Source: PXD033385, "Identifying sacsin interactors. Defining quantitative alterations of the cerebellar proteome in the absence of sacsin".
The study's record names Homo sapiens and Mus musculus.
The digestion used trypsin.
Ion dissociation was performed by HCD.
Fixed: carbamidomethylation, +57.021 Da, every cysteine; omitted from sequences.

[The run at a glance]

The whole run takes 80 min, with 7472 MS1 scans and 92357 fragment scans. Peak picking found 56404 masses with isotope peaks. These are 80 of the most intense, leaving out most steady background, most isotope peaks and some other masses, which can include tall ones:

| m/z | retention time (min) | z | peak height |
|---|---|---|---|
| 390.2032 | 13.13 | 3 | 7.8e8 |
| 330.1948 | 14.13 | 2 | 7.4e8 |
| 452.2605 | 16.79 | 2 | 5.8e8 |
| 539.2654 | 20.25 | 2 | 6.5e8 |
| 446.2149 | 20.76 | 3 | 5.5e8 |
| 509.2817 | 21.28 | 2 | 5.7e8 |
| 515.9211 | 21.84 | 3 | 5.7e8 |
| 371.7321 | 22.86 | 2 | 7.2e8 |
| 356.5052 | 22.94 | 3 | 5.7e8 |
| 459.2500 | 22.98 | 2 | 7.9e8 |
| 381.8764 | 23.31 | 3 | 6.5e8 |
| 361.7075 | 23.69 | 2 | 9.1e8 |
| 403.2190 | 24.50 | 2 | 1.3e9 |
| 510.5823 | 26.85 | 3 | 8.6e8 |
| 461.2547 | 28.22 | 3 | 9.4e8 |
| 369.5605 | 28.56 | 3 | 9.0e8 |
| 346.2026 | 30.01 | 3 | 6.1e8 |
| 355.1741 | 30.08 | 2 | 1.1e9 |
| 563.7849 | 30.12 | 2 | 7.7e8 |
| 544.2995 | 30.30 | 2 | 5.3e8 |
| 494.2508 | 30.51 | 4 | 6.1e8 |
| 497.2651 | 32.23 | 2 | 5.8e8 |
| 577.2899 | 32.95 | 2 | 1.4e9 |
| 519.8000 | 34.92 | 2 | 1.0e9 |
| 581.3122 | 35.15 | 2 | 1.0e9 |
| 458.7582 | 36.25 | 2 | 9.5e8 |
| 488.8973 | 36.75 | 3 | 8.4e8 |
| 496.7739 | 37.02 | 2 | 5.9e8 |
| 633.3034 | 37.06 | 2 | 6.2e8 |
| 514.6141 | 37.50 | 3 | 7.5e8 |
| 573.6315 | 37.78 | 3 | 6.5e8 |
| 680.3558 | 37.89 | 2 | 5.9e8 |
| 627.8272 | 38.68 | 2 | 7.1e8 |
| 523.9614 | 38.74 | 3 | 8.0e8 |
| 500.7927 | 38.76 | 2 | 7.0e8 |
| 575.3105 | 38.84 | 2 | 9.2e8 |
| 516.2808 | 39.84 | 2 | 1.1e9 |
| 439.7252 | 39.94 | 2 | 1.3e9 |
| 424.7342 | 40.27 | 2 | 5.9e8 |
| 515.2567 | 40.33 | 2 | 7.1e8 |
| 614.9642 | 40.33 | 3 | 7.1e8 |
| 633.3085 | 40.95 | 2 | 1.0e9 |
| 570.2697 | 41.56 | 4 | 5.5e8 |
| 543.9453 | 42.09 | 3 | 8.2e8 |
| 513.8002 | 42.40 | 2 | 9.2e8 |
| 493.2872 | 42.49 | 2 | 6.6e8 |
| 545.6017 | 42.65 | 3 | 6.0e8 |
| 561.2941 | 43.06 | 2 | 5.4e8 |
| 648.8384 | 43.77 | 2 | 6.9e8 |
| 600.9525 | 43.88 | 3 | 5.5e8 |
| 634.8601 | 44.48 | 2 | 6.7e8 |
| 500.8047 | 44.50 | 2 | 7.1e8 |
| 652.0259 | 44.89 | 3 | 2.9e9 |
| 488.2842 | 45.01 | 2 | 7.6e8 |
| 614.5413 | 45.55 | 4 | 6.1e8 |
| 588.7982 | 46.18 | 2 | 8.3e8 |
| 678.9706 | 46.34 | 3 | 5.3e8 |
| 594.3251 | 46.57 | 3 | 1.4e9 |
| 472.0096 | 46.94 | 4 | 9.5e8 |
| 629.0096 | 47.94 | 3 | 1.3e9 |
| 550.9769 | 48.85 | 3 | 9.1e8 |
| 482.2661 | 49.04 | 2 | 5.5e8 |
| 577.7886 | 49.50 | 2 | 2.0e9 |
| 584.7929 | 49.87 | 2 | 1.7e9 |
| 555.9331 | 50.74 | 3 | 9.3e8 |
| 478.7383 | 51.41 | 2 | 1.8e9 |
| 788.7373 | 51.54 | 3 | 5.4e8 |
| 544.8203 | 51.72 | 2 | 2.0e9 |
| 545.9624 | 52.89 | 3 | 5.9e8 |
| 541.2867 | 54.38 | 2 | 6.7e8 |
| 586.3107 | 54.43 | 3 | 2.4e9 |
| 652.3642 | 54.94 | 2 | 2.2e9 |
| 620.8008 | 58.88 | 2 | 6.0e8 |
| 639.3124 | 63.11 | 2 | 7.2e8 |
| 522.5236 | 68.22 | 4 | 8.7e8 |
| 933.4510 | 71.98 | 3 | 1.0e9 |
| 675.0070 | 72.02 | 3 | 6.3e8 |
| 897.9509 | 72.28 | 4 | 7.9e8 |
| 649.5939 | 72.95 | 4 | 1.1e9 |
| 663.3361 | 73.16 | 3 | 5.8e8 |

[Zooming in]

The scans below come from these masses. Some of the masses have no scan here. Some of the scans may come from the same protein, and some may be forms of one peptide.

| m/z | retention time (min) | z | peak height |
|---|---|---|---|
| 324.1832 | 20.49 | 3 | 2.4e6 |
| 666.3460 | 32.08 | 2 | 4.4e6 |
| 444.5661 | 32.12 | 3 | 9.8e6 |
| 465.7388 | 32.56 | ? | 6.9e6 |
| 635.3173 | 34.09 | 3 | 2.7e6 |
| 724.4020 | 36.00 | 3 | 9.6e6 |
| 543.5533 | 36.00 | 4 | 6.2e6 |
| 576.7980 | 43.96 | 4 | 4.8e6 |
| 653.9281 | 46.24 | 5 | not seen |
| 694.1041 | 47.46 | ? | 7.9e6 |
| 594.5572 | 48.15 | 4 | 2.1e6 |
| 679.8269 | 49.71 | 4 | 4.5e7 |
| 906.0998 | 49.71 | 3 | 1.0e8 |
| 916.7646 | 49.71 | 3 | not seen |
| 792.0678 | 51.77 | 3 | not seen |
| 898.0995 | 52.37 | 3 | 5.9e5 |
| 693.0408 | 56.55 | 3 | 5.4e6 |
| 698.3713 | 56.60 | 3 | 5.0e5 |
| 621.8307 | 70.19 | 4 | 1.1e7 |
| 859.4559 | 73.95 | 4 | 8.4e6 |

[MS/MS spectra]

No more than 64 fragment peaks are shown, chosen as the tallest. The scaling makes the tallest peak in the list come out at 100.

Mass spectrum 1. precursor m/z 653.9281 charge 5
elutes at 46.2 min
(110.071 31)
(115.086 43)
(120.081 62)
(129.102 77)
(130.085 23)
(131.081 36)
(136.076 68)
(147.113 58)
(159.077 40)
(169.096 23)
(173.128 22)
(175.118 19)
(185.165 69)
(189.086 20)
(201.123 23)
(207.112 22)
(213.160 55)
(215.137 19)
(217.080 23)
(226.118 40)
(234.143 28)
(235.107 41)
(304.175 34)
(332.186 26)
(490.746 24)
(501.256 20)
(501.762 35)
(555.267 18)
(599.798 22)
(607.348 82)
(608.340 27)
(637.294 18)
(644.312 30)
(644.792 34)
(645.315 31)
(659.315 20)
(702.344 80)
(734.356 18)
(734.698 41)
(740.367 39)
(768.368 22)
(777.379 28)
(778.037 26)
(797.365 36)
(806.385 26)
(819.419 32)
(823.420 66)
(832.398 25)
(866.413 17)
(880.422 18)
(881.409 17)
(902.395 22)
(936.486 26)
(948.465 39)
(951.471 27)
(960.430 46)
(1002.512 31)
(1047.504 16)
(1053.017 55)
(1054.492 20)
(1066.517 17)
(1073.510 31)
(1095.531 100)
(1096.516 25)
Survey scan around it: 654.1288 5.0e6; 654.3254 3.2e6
Candidates:
1. RHLANATTDLMKLDHEEEPQLSEPYLSK | 90%
From: Ganglioside-induced differentiation-associated protein 1-like 1 (Gdap1l1, Q8VE33)
Ions assigned: 607.348 (y5); 702.344 (b18³⁺); 129.102 (y1-H2O); 136.076 (Imm-Y); 823.420 (y7); 147.113 (y1); 1053.017 (b18²⁺); 734.698 (b19³⁺); 948.465 (y16-H2O²⁺); 304.175 (y5²⁺); 110.071 (Imm-H); 777.379 (b20³⁺); 234.143 (y2); 332.186 (b6²⁺); 936.486 (y8); 806.385 (y7-NH3); 490.746 (b9²⁺); 130.085 (y1-NH3); 659.315 (b17³⁺)

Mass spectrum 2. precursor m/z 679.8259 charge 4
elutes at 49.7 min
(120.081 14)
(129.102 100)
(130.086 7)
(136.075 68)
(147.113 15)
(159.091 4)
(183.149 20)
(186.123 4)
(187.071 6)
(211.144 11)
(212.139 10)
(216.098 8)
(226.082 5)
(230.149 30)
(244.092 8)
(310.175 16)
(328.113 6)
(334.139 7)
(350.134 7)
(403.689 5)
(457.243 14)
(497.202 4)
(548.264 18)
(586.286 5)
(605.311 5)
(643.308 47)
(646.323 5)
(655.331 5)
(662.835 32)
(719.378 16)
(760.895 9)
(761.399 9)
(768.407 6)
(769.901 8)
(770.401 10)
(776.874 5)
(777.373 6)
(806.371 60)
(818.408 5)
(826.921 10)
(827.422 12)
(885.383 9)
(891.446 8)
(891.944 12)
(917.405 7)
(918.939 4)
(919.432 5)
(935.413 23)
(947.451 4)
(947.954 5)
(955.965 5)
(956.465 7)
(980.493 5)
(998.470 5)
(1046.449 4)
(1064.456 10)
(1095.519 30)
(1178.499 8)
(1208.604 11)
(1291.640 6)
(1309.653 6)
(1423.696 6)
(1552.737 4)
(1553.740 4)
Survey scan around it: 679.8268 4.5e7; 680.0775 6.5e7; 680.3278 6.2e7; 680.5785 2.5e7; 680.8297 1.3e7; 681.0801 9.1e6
Candidates:
1. TKPIWTRNPDDITNEEYGEFYK | 99%
From: Heat shock protein HSP 90-alpha (Hsp90aa1, P07901)
Ions assigned: 129.102 (y1-H2O); 136.075 (Imm-Y); 806.371 (y6); 643.308 (y5); 662.835 (b11²⁺); 230.149 (b2); 935.413 (y7); 183.149 (int(PI-CO)); 310.175 (y2); 719.378 (b12²⁺); 147.113 (y1); 457.243 (y3); 120.081 (Imm-F); 891.944 (b15²⁺ iso1); 827.422 (b14²⁺ iso1); 211.144 (int(PI)); 212.139 (b2-H2O); 770.401 (b13²⁺ iso1); 826.921 (b14²⁺); 1064.456 (y8); 761.399 (b13-H2O²⁺ iso1); 760.895 (b13-H2O²⁺); 769.901 (b13²⁺); 216.098 (int(TN)); 891.446 (b15²⁺); 244.092 (int(NE)); 1178.499 (y9); 130.086 (y1-NH3); 334.139 (int(GEF)); 956.465 (b16²⁺ iso1); 350.134 (int(EYG)); 328.113 (int(PDD)); 187.071 (int(GE)); 947.954 (b16-NH3²⁺ iso1); 586.286 (y4); 403.689 (y6²⁺); 226.082 (int(NE-H2O)); 955.965 (b16²⁺); 818.408 (b14-NH3²⁺); 159.091 (Imm-W); 947.451 (b16-NH3²⁺); 1046.449 (y8-H2O); 497.202 (int(YGEF))

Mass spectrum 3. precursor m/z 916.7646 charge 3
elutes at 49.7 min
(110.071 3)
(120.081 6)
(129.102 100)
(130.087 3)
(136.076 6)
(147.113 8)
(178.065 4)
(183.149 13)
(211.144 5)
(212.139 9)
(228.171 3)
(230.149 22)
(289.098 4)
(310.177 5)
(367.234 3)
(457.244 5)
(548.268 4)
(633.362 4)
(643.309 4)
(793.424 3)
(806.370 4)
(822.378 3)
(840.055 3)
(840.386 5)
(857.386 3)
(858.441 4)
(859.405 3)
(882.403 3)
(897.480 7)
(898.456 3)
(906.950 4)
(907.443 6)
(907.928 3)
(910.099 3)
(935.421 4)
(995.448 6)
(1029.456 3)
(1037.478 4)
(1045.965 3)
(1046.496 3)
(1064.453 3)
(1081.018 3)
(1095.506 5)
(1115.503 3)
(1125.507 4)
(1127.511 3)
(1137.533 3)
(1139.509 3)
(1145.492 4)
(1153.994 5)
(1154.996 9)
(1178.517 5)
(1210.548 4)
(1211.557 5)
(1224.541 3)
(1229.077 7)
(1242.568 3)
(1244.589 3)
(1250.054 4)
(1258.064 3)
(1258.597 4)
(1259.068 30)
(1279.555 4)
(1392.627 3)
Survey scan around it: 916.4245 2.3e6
Relative to scan 2, the neutral mass is about 32.00 Da heavier. Shared peaks include scan 2's y1, y2, y3, y5, y6, y7, y8 and y9. Moved by the same mass, divided by the ion's charge: scan 2's b15²⁺ to 907.443.
Candidates:
1. TKPIW[Dioxidation]TRNPDDITNEEYGEFYK | 90%
From: Heat shock protein HSP 90-alpha (Hsp90aa1, P07901)
Ions assigned: 129.102 (y1-H2O); 230.149 (b2); 212.139 (b2-H2O); 1154.996 (y18²⁺); 147.113 (y1); 897.480 (b7-H2O); 136.076 (Imm-Y); 120.081 (Imm-F); 907.443 (b15²⁺); 995.448 (y16²⁺); 457.244 (y3); 310.177 (y2); 840.386 (y20³⁺); 1211.557 (y19²⁺); 1178.517 (y9); 806.370 (y6); 935.421 (y7); 643.309 (y5); 1279.555 (y10); 1045.965 (y17²⁺); 130.087 (y1-NH3); 1392.627 (y11); 1064.453 (y8); 1137.533 (b19-H2O²⁺)

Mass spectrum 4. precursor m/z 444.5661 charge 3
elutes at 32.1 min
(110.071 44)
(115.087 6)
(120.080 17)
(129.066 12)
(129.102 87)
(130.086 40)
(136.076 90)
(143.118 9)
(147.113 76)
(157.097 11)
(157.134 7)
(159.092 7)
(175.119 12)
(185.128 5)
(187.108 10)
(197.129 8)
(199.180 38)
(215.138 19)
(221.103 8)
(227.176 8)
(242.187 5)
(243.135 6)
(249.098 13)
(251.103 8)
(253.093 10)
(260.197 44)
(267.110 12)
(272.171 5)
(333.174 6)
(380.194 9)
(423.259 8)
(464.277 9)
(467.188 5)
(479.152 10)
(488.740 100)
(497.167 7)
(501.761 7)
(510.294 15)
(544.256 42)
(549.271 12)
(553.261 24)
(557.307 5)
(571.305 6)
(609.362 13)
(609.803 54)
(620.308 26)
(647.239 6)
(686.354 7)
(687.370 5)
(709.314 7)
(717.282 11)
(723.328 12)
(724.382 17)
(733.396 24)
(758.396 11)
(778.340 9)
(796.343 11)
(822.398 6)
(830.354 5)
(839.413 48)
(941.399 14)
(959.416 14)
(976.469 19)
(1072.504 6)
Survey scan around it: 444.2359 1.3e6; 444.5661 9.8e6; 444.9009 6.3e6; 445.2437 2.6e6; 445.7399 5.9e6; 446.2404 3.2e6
Candidates:
1. ILEHDDVSYLK | 99%
From: Ganglioside-induced differentiation-associated protein 1-like 1 (Gdap1l1, Q8VE33)
Ions assigned: 488.740 (y8²⁺); 136.076 (Imm-Y); 129.102 (y1-H2O); 147.113 (y1); 609.803 (y10²⁺); 839.413 (y7); 110.071 (Imm-H); 260.197 (y2); 544.256 (y9-H2O²⁺); 130.086 (y1-NH3); 199.180 (a2); 553.261 (y9²⁺); 976.469 (y8); 215.138 (int(LE-CO)); 724.382 (y6); 510.294 (y4); 249.098 (int(EH-H2O)); 609.362 (y5); 267.110 (int(EH)); 723.328 (b6); 187.108 (int(VS)); 253.093 (int(HD)); 380.194 (int(LEH)); 227.176 (b2); 423.259 (y3); 251.103 (int(SY)); 822.398 (b7); 243.135 (int(LE)); 242.187 (y2-H2O); 467.188 (int(HDDV))

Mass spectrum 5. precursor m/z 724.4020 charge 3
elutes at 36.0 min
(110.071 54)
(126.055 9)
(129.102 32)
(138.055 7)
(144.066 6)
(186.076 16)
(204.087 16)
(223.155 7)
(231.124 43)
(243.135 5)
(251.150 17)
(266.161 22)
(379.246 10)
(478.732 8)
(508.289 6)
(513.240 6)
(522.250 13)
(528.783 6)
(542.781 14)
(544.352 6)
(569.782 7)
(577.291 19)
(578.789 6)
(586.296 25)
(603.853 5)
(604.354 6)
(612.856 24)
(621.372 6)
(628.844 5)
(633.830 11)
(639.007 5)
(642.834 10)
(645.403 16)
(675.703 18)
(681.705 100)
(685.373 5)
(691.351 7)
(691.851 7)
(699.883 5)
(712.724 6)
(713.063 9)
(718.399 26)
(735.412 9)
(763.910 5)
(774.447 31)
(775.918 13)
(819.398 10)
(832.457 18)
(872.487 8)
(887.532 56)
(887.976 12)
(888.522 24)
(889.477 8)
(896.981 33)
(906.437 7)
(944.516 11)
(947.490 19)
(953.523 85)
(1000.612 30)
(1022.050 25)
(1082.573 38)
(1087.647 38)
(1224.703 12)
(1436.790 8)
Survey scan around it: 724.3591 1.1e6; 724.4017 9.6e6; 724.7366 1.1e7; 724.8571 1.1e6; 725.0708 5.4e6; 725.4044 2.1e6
Candidates:
1. KHLEINPDHSIIETLRQK | 99%
From: Heat shock protein HSP 90-alpha (Hsp90aa1, P07901)
Ions assigned: 681.705 (y17³⁺); 953.523 (y16²⁺); 887.532 (y7); 110.071 (Imm-H); 1087.647 (y9); 896.981 (y15²⁺); 129.102 (y1-H2O); 774.447 (y6); 1000.612 (y8); 718.399 (p-H2O³⁺); 1022.050 (y17²⁺); 586.296 (b10²⁺); 612.856 (y10²⁺); 266.161 (b2); 947.490 (b8); 577.291 (b10-H2O²⁺); 251.150 (int(HL)); 645.403 (y5); 542.781 (b9²⁺); 775.918 (y13²⁺); 1224.703 (y10); 887.976 (y15-H2O²⁺); 633.830 (b11-H2O²⁺); 944.516 (y16-H2O²⁺); 642.834 (b11²⁺); 379.246 (b3); 735.412 (b6); 1436.790 (y12); 223.155 (int(HL-CO)); 604.354 (y10-H2O²⁺ iso1); 508.289 (b4); 544.352 (y4); 621.372 (b5); 763.910 (b13²⁺); 243.135 (int(LE)); 603.853 (y10-H2O²⁺)

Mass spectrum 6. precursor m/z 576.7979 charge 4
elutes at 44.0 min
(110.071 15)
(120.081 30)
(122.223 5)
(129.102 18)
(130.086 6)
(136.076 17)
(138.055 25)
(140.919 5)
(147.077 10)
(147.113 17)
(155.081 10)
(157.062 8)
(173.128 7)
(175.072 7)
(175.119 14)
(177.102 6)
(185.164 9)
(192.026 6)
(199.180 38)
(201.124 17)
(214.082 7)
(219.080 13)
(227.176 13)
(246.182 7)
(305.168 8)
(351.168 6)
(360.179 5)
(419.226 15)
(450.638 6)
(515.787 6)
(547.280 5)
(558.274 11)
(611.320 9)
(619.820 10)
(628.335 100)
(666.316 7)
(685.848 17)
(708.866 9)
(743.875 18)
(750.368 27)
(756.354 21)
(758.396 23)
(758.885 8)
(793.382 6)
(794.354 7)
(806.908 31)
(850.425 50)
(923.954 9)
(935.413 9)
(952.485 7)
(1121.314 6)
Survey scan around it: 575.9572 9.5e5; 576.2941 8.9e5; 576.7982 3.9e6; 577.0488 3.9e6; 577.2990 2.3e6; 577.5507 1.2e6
Candidates:
1. LLSSGFSLEDPQTHANRIYR | 99%
From: Heat shock protein HSP 90-alpha (Hsp90aa1, P07901)
Ions assigned: 628.335 (y10²⁺); 850.425 (y14²⁺); 199.180 (a2); 806.908 (y13²⁺); 120.081 (Imm-F); 750.368 (y12²⁺); 201.124 (int(LS)); 685.848 (y11²⁺); 136.076 (Imm-Y); 110.071 (Imm-H); 419.226 (y10³⁺); 175.119 (y1); 227.176 (b2); 147.077 (int(SS-CO)); 619.820 (y10-NH3²⁺); 923.954 (y15²⁺); 157.062 (int(SS-H2O)); 175.072 (int(SS)); 952.485 (y16²⁺); 173.128 (int(LS-CO)); 515.787 (y8²⁺)

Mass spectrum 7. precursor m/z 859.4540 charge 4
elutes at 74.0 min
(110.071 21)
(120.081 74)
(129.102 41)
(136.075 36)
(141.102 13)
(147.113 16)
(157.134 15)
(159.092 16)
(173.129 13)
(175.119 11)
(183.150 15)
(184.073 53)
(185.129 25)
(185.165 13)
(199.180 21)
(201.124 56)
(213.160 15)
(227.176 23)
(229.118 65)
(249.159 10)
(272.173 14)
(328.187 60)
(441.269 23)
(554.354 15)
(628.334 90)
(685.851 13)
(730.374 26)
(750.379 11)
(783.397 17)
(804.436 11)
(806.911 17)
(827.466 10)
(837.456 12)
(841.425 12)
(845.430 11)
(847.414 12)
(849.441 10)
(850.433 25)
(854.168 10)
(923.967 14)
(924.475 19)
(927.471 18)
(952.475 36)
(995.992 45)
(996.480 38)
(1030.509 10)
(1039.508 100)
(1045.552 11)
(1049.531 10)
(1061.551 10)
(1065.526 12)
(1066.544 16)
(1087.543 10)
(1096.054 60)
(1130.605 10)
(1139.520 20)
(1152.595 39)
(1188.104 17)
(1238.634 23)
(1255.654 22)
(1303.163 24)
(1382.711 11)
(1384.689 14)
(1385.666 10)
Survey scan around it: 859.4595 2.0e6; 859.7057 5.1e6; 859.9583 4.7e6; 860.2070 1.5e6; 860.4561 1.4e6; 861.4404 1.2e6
Relative to scan 6, the neutral mass is about 1130.62 Da heavier. Recurring here: scan 6's y1, y10²⁺, y11²⁺, y12²⁺, y13²⁺, y14²⁺, y15²⁺ and y16²⁺.
Candidates:
1. DLVILLYETALLSSGFSLEDPQTHANRIYR | 99%
From: Heat shock protein HSP 90-alpha (Hsp90aa1, P07901)
Ions assigned: 1039.508 (y18²⁺); 628.334 (y10²⁺); 120.081 (Imm-F); 229.118 (b2); 328.187 (b3); 1096.054 (y19²⁺); 201.124 (a2); 995.992 (y17²⁺); 1152.595 (y20²⁺); 136.075 (Imm-Y); 952.475 (y16²⁺); 185.129 (int(AL)); 850.433 (y14²⁺); 1303.163 (y23²⁺); 441.269 (b4); 227.176 (int(IL)); 1238.634 (y22²⁺); 1255.654 (y10); 199.180 (int(IL-CO)); 110.071 (Imm-H); 924.475 (y15²⁺ iso1); 806.911 (y13²⁺); 1188.104 (y21²⁺); 213.160 (int(LV)); 554.354 (b5); 157.134 (int(AL-CO)); 923.967 (y15²⁺); 1384.689 (y24²⁺); 685.851 (y11²⁺); 185.165 (int(LV-CO)); 841.425 (y14-H2O²⁺); 175.119 (y1); 750.379 (y12²⁺); 1030.509 (y18-H2O²⁺); 1087.543 (y19-NH3²⁺)

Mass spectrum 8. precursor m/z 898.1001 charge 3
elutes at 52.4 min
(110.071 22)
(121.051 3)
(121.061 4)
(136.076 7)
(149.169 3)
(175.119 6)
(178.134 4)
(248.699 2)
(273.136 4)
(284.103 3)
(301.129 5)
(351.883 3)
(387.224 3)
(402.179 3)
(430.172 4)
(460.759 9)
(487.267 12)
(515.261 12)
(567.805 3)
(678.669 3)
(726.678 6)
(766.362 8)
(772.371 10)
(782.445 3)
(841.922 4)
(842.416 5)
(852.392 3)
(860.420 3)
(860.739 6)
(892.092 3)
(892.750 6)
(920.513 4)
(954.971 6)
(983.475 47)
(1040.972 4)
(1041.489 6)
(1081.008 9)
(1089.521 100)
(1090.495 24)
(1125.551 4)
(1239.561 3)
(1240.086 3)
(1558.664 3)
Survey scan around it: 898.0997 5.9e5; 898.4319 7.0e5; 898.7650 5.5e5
Candidates:
1. ITYHPDGPEGQAYEVDFTPPFRR | 90%
From: Lysine--tRNA ligase (Kars1, Q99MN1)
Ions assigned: 1089.521 (y19²⁺); 983.475 (y17²⁺); 110.071 (Imm-H); 515.261 (b4); 487.267 (a4); 772.371 (y20³⁺); 1081.008 (y19-NH3²⁺); 460.759 (y7²⁺); 766.362 (b7-H2O); 136.076 (Imm-Y); 954.971 (y16²⁺); 175.119 (y1); 301.129 (int(YH)); 842.416 (y14²⁺ iso1); 273.136 (int(YH-CO)); 920.513 (y7); 1040.972 (y18²⁺); 841.922 (y14²⁺); 892.092 (p-H2O³⁺); 1239.561 (y21²⁺); 1558.664 (b14); 567.805 (y9²⁺); 387.224 (y6²⁺); 402.179 (int(TYH))

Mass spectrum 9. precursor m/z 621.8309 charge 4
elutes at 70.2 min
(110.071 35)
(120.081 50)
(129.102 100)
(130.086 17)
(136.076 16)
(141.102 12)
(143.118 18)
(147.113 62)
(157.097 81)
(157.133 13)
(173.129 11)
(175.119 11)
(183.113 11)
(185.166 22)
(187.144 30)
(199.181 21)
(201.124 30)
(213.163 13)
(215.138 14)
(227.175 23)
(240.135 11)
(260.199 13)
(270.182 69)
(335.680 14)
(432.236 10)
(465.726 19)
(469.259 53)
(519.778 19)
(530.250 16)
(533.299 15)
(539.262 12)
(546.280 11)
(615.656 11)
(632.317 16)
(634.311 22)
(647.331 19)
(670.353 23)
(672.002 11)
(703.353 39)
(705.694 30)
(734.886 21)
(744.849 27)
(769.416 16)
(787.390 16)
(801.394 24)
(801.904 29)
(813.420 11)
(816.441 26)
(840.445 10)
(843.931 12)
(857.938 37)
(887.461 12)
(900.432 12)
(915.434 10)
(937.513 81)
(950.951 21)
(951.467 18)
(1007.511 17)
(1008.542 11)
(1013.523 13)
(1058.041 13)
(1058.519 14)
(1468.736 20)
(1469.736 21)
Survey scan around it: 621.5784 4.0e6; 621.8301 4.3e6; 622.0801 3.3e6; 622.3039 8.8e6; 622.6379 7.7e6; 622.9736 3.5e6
Candidates: not identified

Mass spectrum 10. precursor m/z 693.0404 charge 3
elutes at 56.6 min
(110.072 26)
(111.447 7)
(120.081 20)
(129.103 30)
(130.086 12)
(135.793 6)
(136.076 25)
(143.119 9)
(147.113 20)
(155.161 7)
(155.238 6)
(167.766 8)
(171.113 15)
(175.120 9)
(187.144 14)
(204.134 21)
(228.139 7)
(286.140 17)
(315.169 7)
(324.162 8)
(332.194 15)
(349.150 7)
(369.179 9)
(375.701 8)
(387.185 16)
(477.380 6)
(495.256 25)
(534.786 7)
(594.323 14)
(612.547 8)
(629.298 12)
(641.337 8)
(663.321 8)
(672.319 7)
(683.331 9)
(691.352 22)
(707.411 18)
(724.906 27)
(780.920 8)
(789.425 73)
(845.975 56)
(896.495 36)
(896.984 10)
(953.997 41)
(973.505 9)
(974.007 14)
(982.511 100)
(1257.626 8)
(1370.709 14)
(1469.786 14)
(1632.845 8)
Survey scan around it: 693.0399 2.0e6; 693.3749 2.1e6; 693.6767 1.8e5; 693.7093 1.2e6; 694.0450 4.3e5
Candidates:
1. IGDTIEFRGPNGLLVYQGK | 99%
From: NADH-cytochrome b5 reductase 3 (Cyb5r3, Q9DCN2)
Ions assigned: 982.511 (y18²⁺); 789.425 (y14²⁺); 845.975 (y15²⁺); 953.997 (y17²⁺); 896.495 (y16²⁺); 129.103 (y1-H2O); 724.906 (y13²⁺); 495.256 (y4); 136.076 (Imm-Y); 204.134 (y2); 120.081 (Imm-F); 147.113 (y1); 707.411 (y6); 286.140 (b3); 387.185 (b4); 171.113 (b2); 332.194 (y3); 1370.709 (b13); 974.007 (y18-NH3²⁺); 594.323 (y5); 130.086 (y1-NH3); 973.505 (y18-H2O²⁺); 369.179 (b4-H2O); 143.119 (a2); 1257.626 (b12); 780.920 (y14-NH3²⁺); 315.169 (y3-NH3); 349.150 (int(YQG))

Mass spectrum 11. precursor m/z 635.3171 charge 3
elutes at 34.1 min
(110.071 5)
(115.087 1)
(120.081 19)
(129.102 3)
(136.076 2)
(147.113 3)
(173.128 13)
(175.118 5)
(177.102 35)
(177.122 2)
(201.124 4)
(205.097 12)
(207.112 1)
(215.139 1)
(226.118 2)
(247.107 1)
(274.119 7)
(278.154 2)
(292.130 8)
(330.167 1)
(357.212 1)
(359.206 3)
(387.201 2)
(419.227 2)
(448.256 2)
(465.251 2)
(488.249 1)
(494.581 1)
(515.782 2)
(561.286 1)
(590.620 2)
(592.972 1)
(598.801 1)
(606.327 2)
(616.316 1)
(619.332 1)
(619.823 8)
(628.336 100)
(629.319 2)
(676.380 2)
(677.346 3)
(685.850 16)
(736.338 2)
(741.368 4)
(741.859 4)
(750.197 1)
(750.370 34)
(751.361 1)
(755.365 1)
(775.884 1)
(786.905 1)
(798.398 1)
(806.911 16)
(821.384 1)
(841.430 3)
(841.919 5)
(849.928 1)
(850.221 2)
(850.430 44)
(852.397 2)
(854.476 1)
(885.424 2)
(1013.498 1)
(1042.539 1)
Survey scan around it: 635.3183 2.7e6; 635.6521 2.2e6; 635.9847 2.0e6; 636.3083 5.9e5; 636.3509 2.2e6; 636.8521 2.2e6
Against scan 6, this peptide measures about 400.23 Da lighter. Recurring here: scan 6's y1, y8²⁺, y10²⁺, y11²⁺, y12²⁺, y13²⁺ and y14²⁺.
Candidates:
1. GFSLEDPQTHANRIYR | 99%
From: Heat shock protein HSP 90-alpha (Hsp90aa1, P07901)
Ions assigned: 628.336 (y10²⁺); 850.430 (y14²⁺); 177.102 (a2); 750.370 (y12²⁺); 120.081 (Imm-F); 806.911 (y13²⁺); 685.850 (y11²⁺); 173.128 (int(SL-CO)); 205.097 (b2); 292.130 (b3); 619.823 (y10-NH3²⁺); 274.119 (b3-H2O); 110.071 (Imm-H); 841.919 (y14-NH3²⁺); 175.118 (y1); 201.124 (int(SL)); 741.368 (y12-H2O²⁺); 741.859 (y12-NH3²⁺); 841.430 (y14-H2O²⁺); 629.319 (p-H2O³⁺); 465.251 (y7²⁺); 226.118 (int(PQ)); 515.782 (y8²⁺); 136.076 (Imm-Y); 387.201 (b4-H2O); 798.398 (y13-NH3²⁺); 619.332 (y10-H2O²⁺); 330.167 (int(SLE)); 616.316 (y15³⁺)

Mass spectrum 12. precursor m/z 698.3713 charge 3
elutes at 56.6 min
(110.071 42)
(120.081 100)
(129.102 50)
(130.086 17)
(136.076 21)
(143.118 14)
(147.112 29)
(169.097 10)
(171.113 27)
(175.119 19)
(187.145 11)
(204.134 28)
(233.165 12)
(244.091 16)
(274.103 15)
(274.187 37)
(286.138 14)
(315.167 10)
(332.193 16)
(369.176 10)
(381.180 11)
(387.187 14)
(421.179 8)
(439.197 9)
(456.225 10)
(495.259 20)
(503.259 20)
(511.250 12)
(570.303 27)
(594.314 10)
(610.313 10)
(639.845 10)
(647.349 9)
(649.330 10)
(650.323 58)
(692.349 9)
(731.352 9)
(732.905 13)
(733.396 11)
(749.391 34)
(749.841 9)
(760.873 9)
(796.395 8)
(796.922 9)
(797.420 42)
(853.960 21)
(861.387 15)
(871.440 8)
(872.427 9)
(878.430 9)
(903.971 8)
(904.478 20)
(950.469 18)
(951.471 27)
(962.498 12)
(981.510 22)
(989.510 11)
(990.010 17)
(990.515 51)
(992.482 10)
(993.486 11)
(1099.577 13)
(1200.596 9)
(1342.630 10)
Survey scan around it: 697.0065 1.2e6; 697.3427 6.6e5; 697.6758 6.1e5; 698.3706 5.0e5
Candidates: none found

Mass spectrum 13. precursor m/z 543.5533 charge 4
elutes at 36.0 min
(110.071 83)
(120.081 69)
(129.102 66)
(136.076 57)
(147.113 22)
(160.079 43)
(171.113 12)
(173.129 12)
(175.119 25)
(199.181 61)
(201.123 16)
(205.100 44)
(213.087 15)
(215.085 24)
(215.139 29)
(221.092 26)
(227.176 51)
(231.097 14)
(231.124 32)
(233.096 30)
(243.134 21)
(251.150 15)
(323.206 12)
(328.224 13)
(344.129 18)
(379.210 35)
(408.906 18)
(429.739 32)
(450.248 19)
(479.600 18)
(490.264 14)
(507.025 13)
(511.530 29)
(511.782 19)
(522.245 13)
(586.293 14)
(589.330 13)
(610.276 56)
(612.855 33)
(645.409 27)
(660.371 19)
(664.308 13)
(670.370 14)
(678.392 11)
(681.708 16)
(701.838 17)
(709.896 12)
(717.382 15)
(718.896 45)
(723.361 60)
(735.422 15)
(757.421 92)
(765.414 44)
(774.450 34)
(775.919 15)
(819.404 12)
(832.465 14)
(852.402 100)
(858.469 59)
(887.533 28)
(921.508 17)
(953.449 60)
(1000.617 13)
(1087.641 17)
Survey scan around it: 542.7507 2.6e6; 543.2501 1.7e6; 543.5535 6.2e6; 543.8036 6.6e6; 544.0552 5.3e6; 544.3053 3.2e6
Same neutral mass as scan 5, at another charge and at about the same time. Shared peaks include scan 5's y5, y6, y7, y8, y9, y10²⁺, y13²⁺ and y17³⁺.
Candidates:
1. KHLEINPDHSIIETLRQK | 99%
From: Heat shock protein HSP 90-alpha (Hsp90aa1, P07901)
Ions assigned: 757.421 (y6-NH3); 110.071 (Imm-H); 129.102 (y1-H2O); 718.896 (y12²⁺); 379.210 (y6-NH3²⁺); 774.450 (y6); 612.855 (y10²⁺); 511.530 (y17⁴⁺); 887.533 (y7); 645.409 (y5); 147.113 (y1); 511.782 (y17⁴⁺ iso1); 479.600 (y12³⁺); 408.906 (y10³⁺); 1087.641 (y9); 681.708 (y17³⁺); 775.919 (y13²⁺); 735.422 (b6); 586.293 (b10²⁺); 832.465 (b7); 670.370 (y11²⁺); 1000.617 (y8); 709.896 (y12-H2O²⁺); 323.206 (y5²⁺)
Likely co-fragmented peptide: LITPAVVSER, charge 2, m/z 542.82; its peaks: 175.119 (y1); 227.176 (b2); 328.224 (b3); 490.264 (y4); 589.330 (y5); 660.371 (y6); 858.469 (y8)

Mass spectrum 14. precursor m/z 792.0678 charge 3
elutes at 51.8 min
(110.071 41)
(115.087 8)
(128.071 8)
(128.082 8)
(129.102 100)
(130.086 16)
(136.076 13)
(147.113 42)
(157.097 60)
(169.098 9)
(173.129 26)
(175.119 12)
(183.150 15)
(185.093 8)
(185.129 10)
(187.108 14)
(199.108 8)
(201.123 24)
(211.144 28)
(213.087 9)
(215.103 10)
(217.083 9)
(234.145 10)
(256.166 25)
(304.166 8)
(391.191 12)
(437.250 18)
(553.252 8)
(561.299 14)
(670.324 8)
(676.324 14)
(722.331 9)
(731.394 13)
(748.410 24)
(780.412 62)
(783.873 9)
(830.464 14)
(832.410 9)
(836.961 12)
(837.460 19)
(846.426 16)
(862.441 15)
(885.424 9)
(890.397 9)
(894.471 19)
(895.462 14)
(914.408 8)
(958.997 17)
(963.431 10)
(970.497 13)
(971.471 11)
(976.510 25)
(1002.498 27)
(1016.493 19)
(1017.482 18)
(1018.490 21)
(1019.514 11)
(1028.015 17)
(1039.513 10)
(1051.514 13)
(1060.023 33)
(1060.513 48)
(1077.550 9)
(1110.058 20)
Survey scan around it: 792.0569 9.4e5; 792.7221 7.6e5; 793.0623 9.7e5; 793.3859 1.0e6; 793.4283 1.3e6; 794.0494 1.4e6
Candidates:
1. GVVDSEDLPLNISREM[Oxidation]LQQSK | 90%
From: Heat shock protein HSP 90-alpha (Hsp90aa1, P07901) (or a close relative)
Ions assigned: 129.102 (a2); 780.412 (y13²⁺); 157.097 (b2); 147.113 (y1); 1060.023 (y18²⁺); 1002.498 (y17²⁺); 256.166 (b3); 748.410 (y13-CH4SO²⁺); 1018.490 (y8-NH3); 837.460 (y14²⁺ iso1); 894.471 (y15²⁺); 958.997 (y16²⁺); 130.086 (y1-NH3); 1051.514 (y18-NH3²⁺); 836.961 (y14²⁺); 234.145 (y2)

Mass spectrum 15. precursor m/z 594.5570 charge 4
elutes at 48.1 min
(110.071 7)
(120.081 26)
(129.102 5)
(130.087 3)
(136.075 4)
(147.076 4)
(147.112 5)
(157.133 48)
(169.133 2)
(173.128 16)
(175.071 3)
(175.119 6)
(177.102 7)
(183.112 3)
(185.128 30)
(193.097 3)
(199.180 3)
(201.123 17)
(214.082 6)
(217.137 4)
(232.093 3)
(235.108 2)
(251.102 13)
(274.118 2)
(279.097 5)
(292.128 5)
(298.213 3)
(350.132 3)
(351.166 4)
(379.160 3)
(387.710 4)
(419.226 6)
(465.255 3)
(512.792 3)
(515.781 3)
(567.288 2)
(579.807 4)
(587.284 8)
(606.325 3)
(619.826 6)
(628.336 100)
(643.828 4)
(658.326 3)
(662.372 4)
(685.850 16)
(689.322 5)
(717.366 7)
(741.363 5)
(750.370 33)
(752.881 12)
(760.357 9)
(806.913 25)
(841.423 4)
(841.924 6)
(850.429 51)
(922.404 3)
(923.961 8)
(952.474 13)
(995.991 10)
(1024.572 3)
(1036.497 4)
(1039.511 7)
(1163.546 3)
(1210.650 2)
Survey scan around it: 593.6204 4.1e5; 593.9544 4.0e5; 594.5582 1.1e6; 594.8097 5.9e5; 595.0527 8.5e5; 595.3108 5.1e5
Against scan 6, this peptide measures about 71.04 Da heavier. Recurring here: scan 6's y10²⁺, y10³⁺, y11²⁺, y12²⁺, y13²⁺, y14²⁺, y15²⁺ and y16²⁺. Shifted by that mass: scan 6's b2 to 298.213 (b3 here).
Candidates:
1. ALLSSGFSLEDPQTHANRIYR | 99%
From: Heat shock protein HSP 90-alpha (Hsp90aa1, P07901)
Ions assigned: 628.336 (y10²⁺); 850.429 (y14²⁺); 157.133 (a2); 750.370 (y12²⁺); 185.128 (b2); 120.081 (Imm-F); 806.913 (y13²⁺); 201.123 (int(LS)); 173.128 (int(LS-CO)); 685.850 (y11²⁺); 952.474 (y16²⁺); 995.991 (y17²⁺); 923.961 (y15²⁺); 1039.511 (y18²⁺); 110.071 (Imm-H); 214.082 (int(SSG-H2O)); 419.226 (y10³⁺); 619.826 (y10-NH3²⁺); 175.119 (y1); 841.924 (y14-H2O²⁺ iso1); 741.363 (y12-H2O²⁺); 292.128 (int(SGF)); 136.075 (Imm-Y); 147.076 (int(SS-CO)); 841.423 (y14-H2O²⁺); 579.807 (y9²⁺); 232.093 (int(SSG)); 515.781 (y8²⁺); 175.071 (int(SS)); 183.112 (int(LS-H2O)); 298.213 (b3); 379.160 (int(SSGF)); 465.255 (y7²⁺); 567.288 (y14³⁺); 235.108 (int(FS)); 274.118 (int(SGF-H2O))

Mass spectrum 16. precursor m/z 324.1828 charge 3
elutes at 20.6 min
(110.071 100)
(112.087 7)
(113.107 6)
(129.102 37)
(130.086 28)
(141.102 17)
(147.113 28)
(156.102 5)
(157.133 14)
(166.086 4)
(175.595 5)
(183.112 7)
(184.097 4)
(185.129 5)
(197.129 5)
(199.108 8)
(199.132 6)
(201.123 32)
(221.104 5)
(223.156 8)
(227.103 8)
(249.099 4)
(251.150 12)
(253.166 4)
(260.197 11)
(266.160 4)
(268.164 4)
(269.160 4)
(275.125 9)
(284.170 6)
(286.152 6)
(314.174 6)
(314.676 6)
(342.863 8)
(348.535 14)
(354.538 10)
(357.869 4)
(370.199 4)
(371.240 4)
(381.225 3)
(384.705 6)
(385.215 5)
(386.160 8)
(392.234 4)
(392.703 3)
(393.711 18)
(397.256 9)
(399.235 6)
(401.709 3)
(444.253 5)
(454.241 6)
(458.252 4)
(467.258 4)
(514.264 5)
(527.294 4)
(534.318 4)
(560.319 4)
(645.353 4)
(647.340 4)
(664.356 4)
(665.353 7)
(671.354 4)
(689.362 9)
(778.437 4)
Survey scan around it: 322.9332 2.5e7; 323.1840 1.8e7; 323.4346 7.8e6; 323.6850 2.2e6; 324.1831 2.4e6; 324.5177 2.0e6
Candidates:
1. IAPELYHK | 85%
From: Lysine--tRNA ligase (Kars1, Q99MN1)
Ions assigned: 110.071 (Imm-H); 129.102 (y1-H2O); 147.113 (y1); 130.086 (y1-NH3); 393.711 (y6²⁺); 157.133 (a2); 689.362 (y5); 284.170 (y2); 384.705 (y6-H2O²⁺); 185.129 (b2); 560.319 (y4); 266.160 (y2-H2O); 671.354 (y5-H2O)

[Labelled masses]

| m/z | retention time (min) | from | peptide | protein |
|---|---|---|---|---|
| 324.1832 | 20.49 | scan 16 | IAPELYHK | Kars1 |
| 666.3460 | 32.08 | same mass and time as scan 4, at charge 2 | ILEHDDVSYLK | Gdap1l1 |
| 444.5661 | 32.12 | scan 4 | ILEHDDVSYLK | Gdap1l1 |
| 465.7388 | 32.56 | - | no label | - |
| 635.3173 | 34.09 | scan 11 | GFSLEDPQTHANRIYR | Hsp90aa1 |
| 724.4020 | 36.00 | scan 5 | KHLEINPDHSIIETLRQK | Hsp90aa1 |
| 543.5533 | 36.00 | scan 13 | KHLEINPDHSIIETLRQK | Hsp90aa1 |
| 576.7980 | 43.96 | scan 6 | LLSSGFSLEDPQTHANRIYR | Hsp90aa1 |
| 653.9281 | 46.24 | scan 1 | RHLANATTDLMKLDHEEEPQLSEPYLSK | Gdap1l1 |
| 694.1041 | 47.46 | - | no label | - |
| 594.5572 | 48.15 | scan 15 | ALLSSGFSLEDPQTHANRIYR | Hsp90aa1 |
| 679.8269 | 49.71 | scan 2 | TKPIWTRNPDDITNEEYGEFYK | Hsp90aa1 |
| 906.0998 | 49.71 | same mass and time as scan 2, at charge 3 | TKPIWTRNPDDITNEEYGEFYK | Hsp90aa1 |
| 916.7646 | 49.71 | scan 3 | TKPIW[Dioxidation]TRNPDDITNEEYGEFYK | Hsp90aa1 |
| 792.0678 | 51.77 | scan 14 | GVVDSEDLPLNISREM[Oxidation]LQQSK | Hsp90aa1 (or a close relative) |
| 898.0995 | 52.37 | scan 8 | ITYHPDGPEGQAYEVDFTPPFRR | Kars1 |
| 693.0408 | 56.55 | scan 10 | IGDTIEFRGPNGLLVYQGK | Cyb5r3 |
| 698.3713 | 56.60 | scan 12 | no label | - |
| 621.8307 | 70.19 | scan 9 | no label | - |
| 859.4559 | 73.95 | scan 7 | DLVILLYETALLSSGFSLEDPQTHANRIYR | Hsp90aa1 |

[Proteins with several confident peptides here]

- Scans 1 and 4: 2 peptides of Ganglioside-induced differentiation-associated protein 1-like 1 (Gdap1l1, Q8VE33). These scans cover residues 186-213 and 221-231 of its 370 residues.
- Scans 2, 3, 5, 6, 7, 11, 13, 14 and 15: 7 peptides of Heat shock protein HSP 90-alpha (Hsp90aa1, P07901). These scans cover residues 294-315, 388-408, 633-650 and 662-691 of its 733 residues. 1 of the peptides could also come from a close relative.
- Scans 8 and 16: 2 peptides of Lysine--tRNA ligase (Kars1, Q99MN1). These scans cover residues 296-303 and 369-391 of its 595 residues.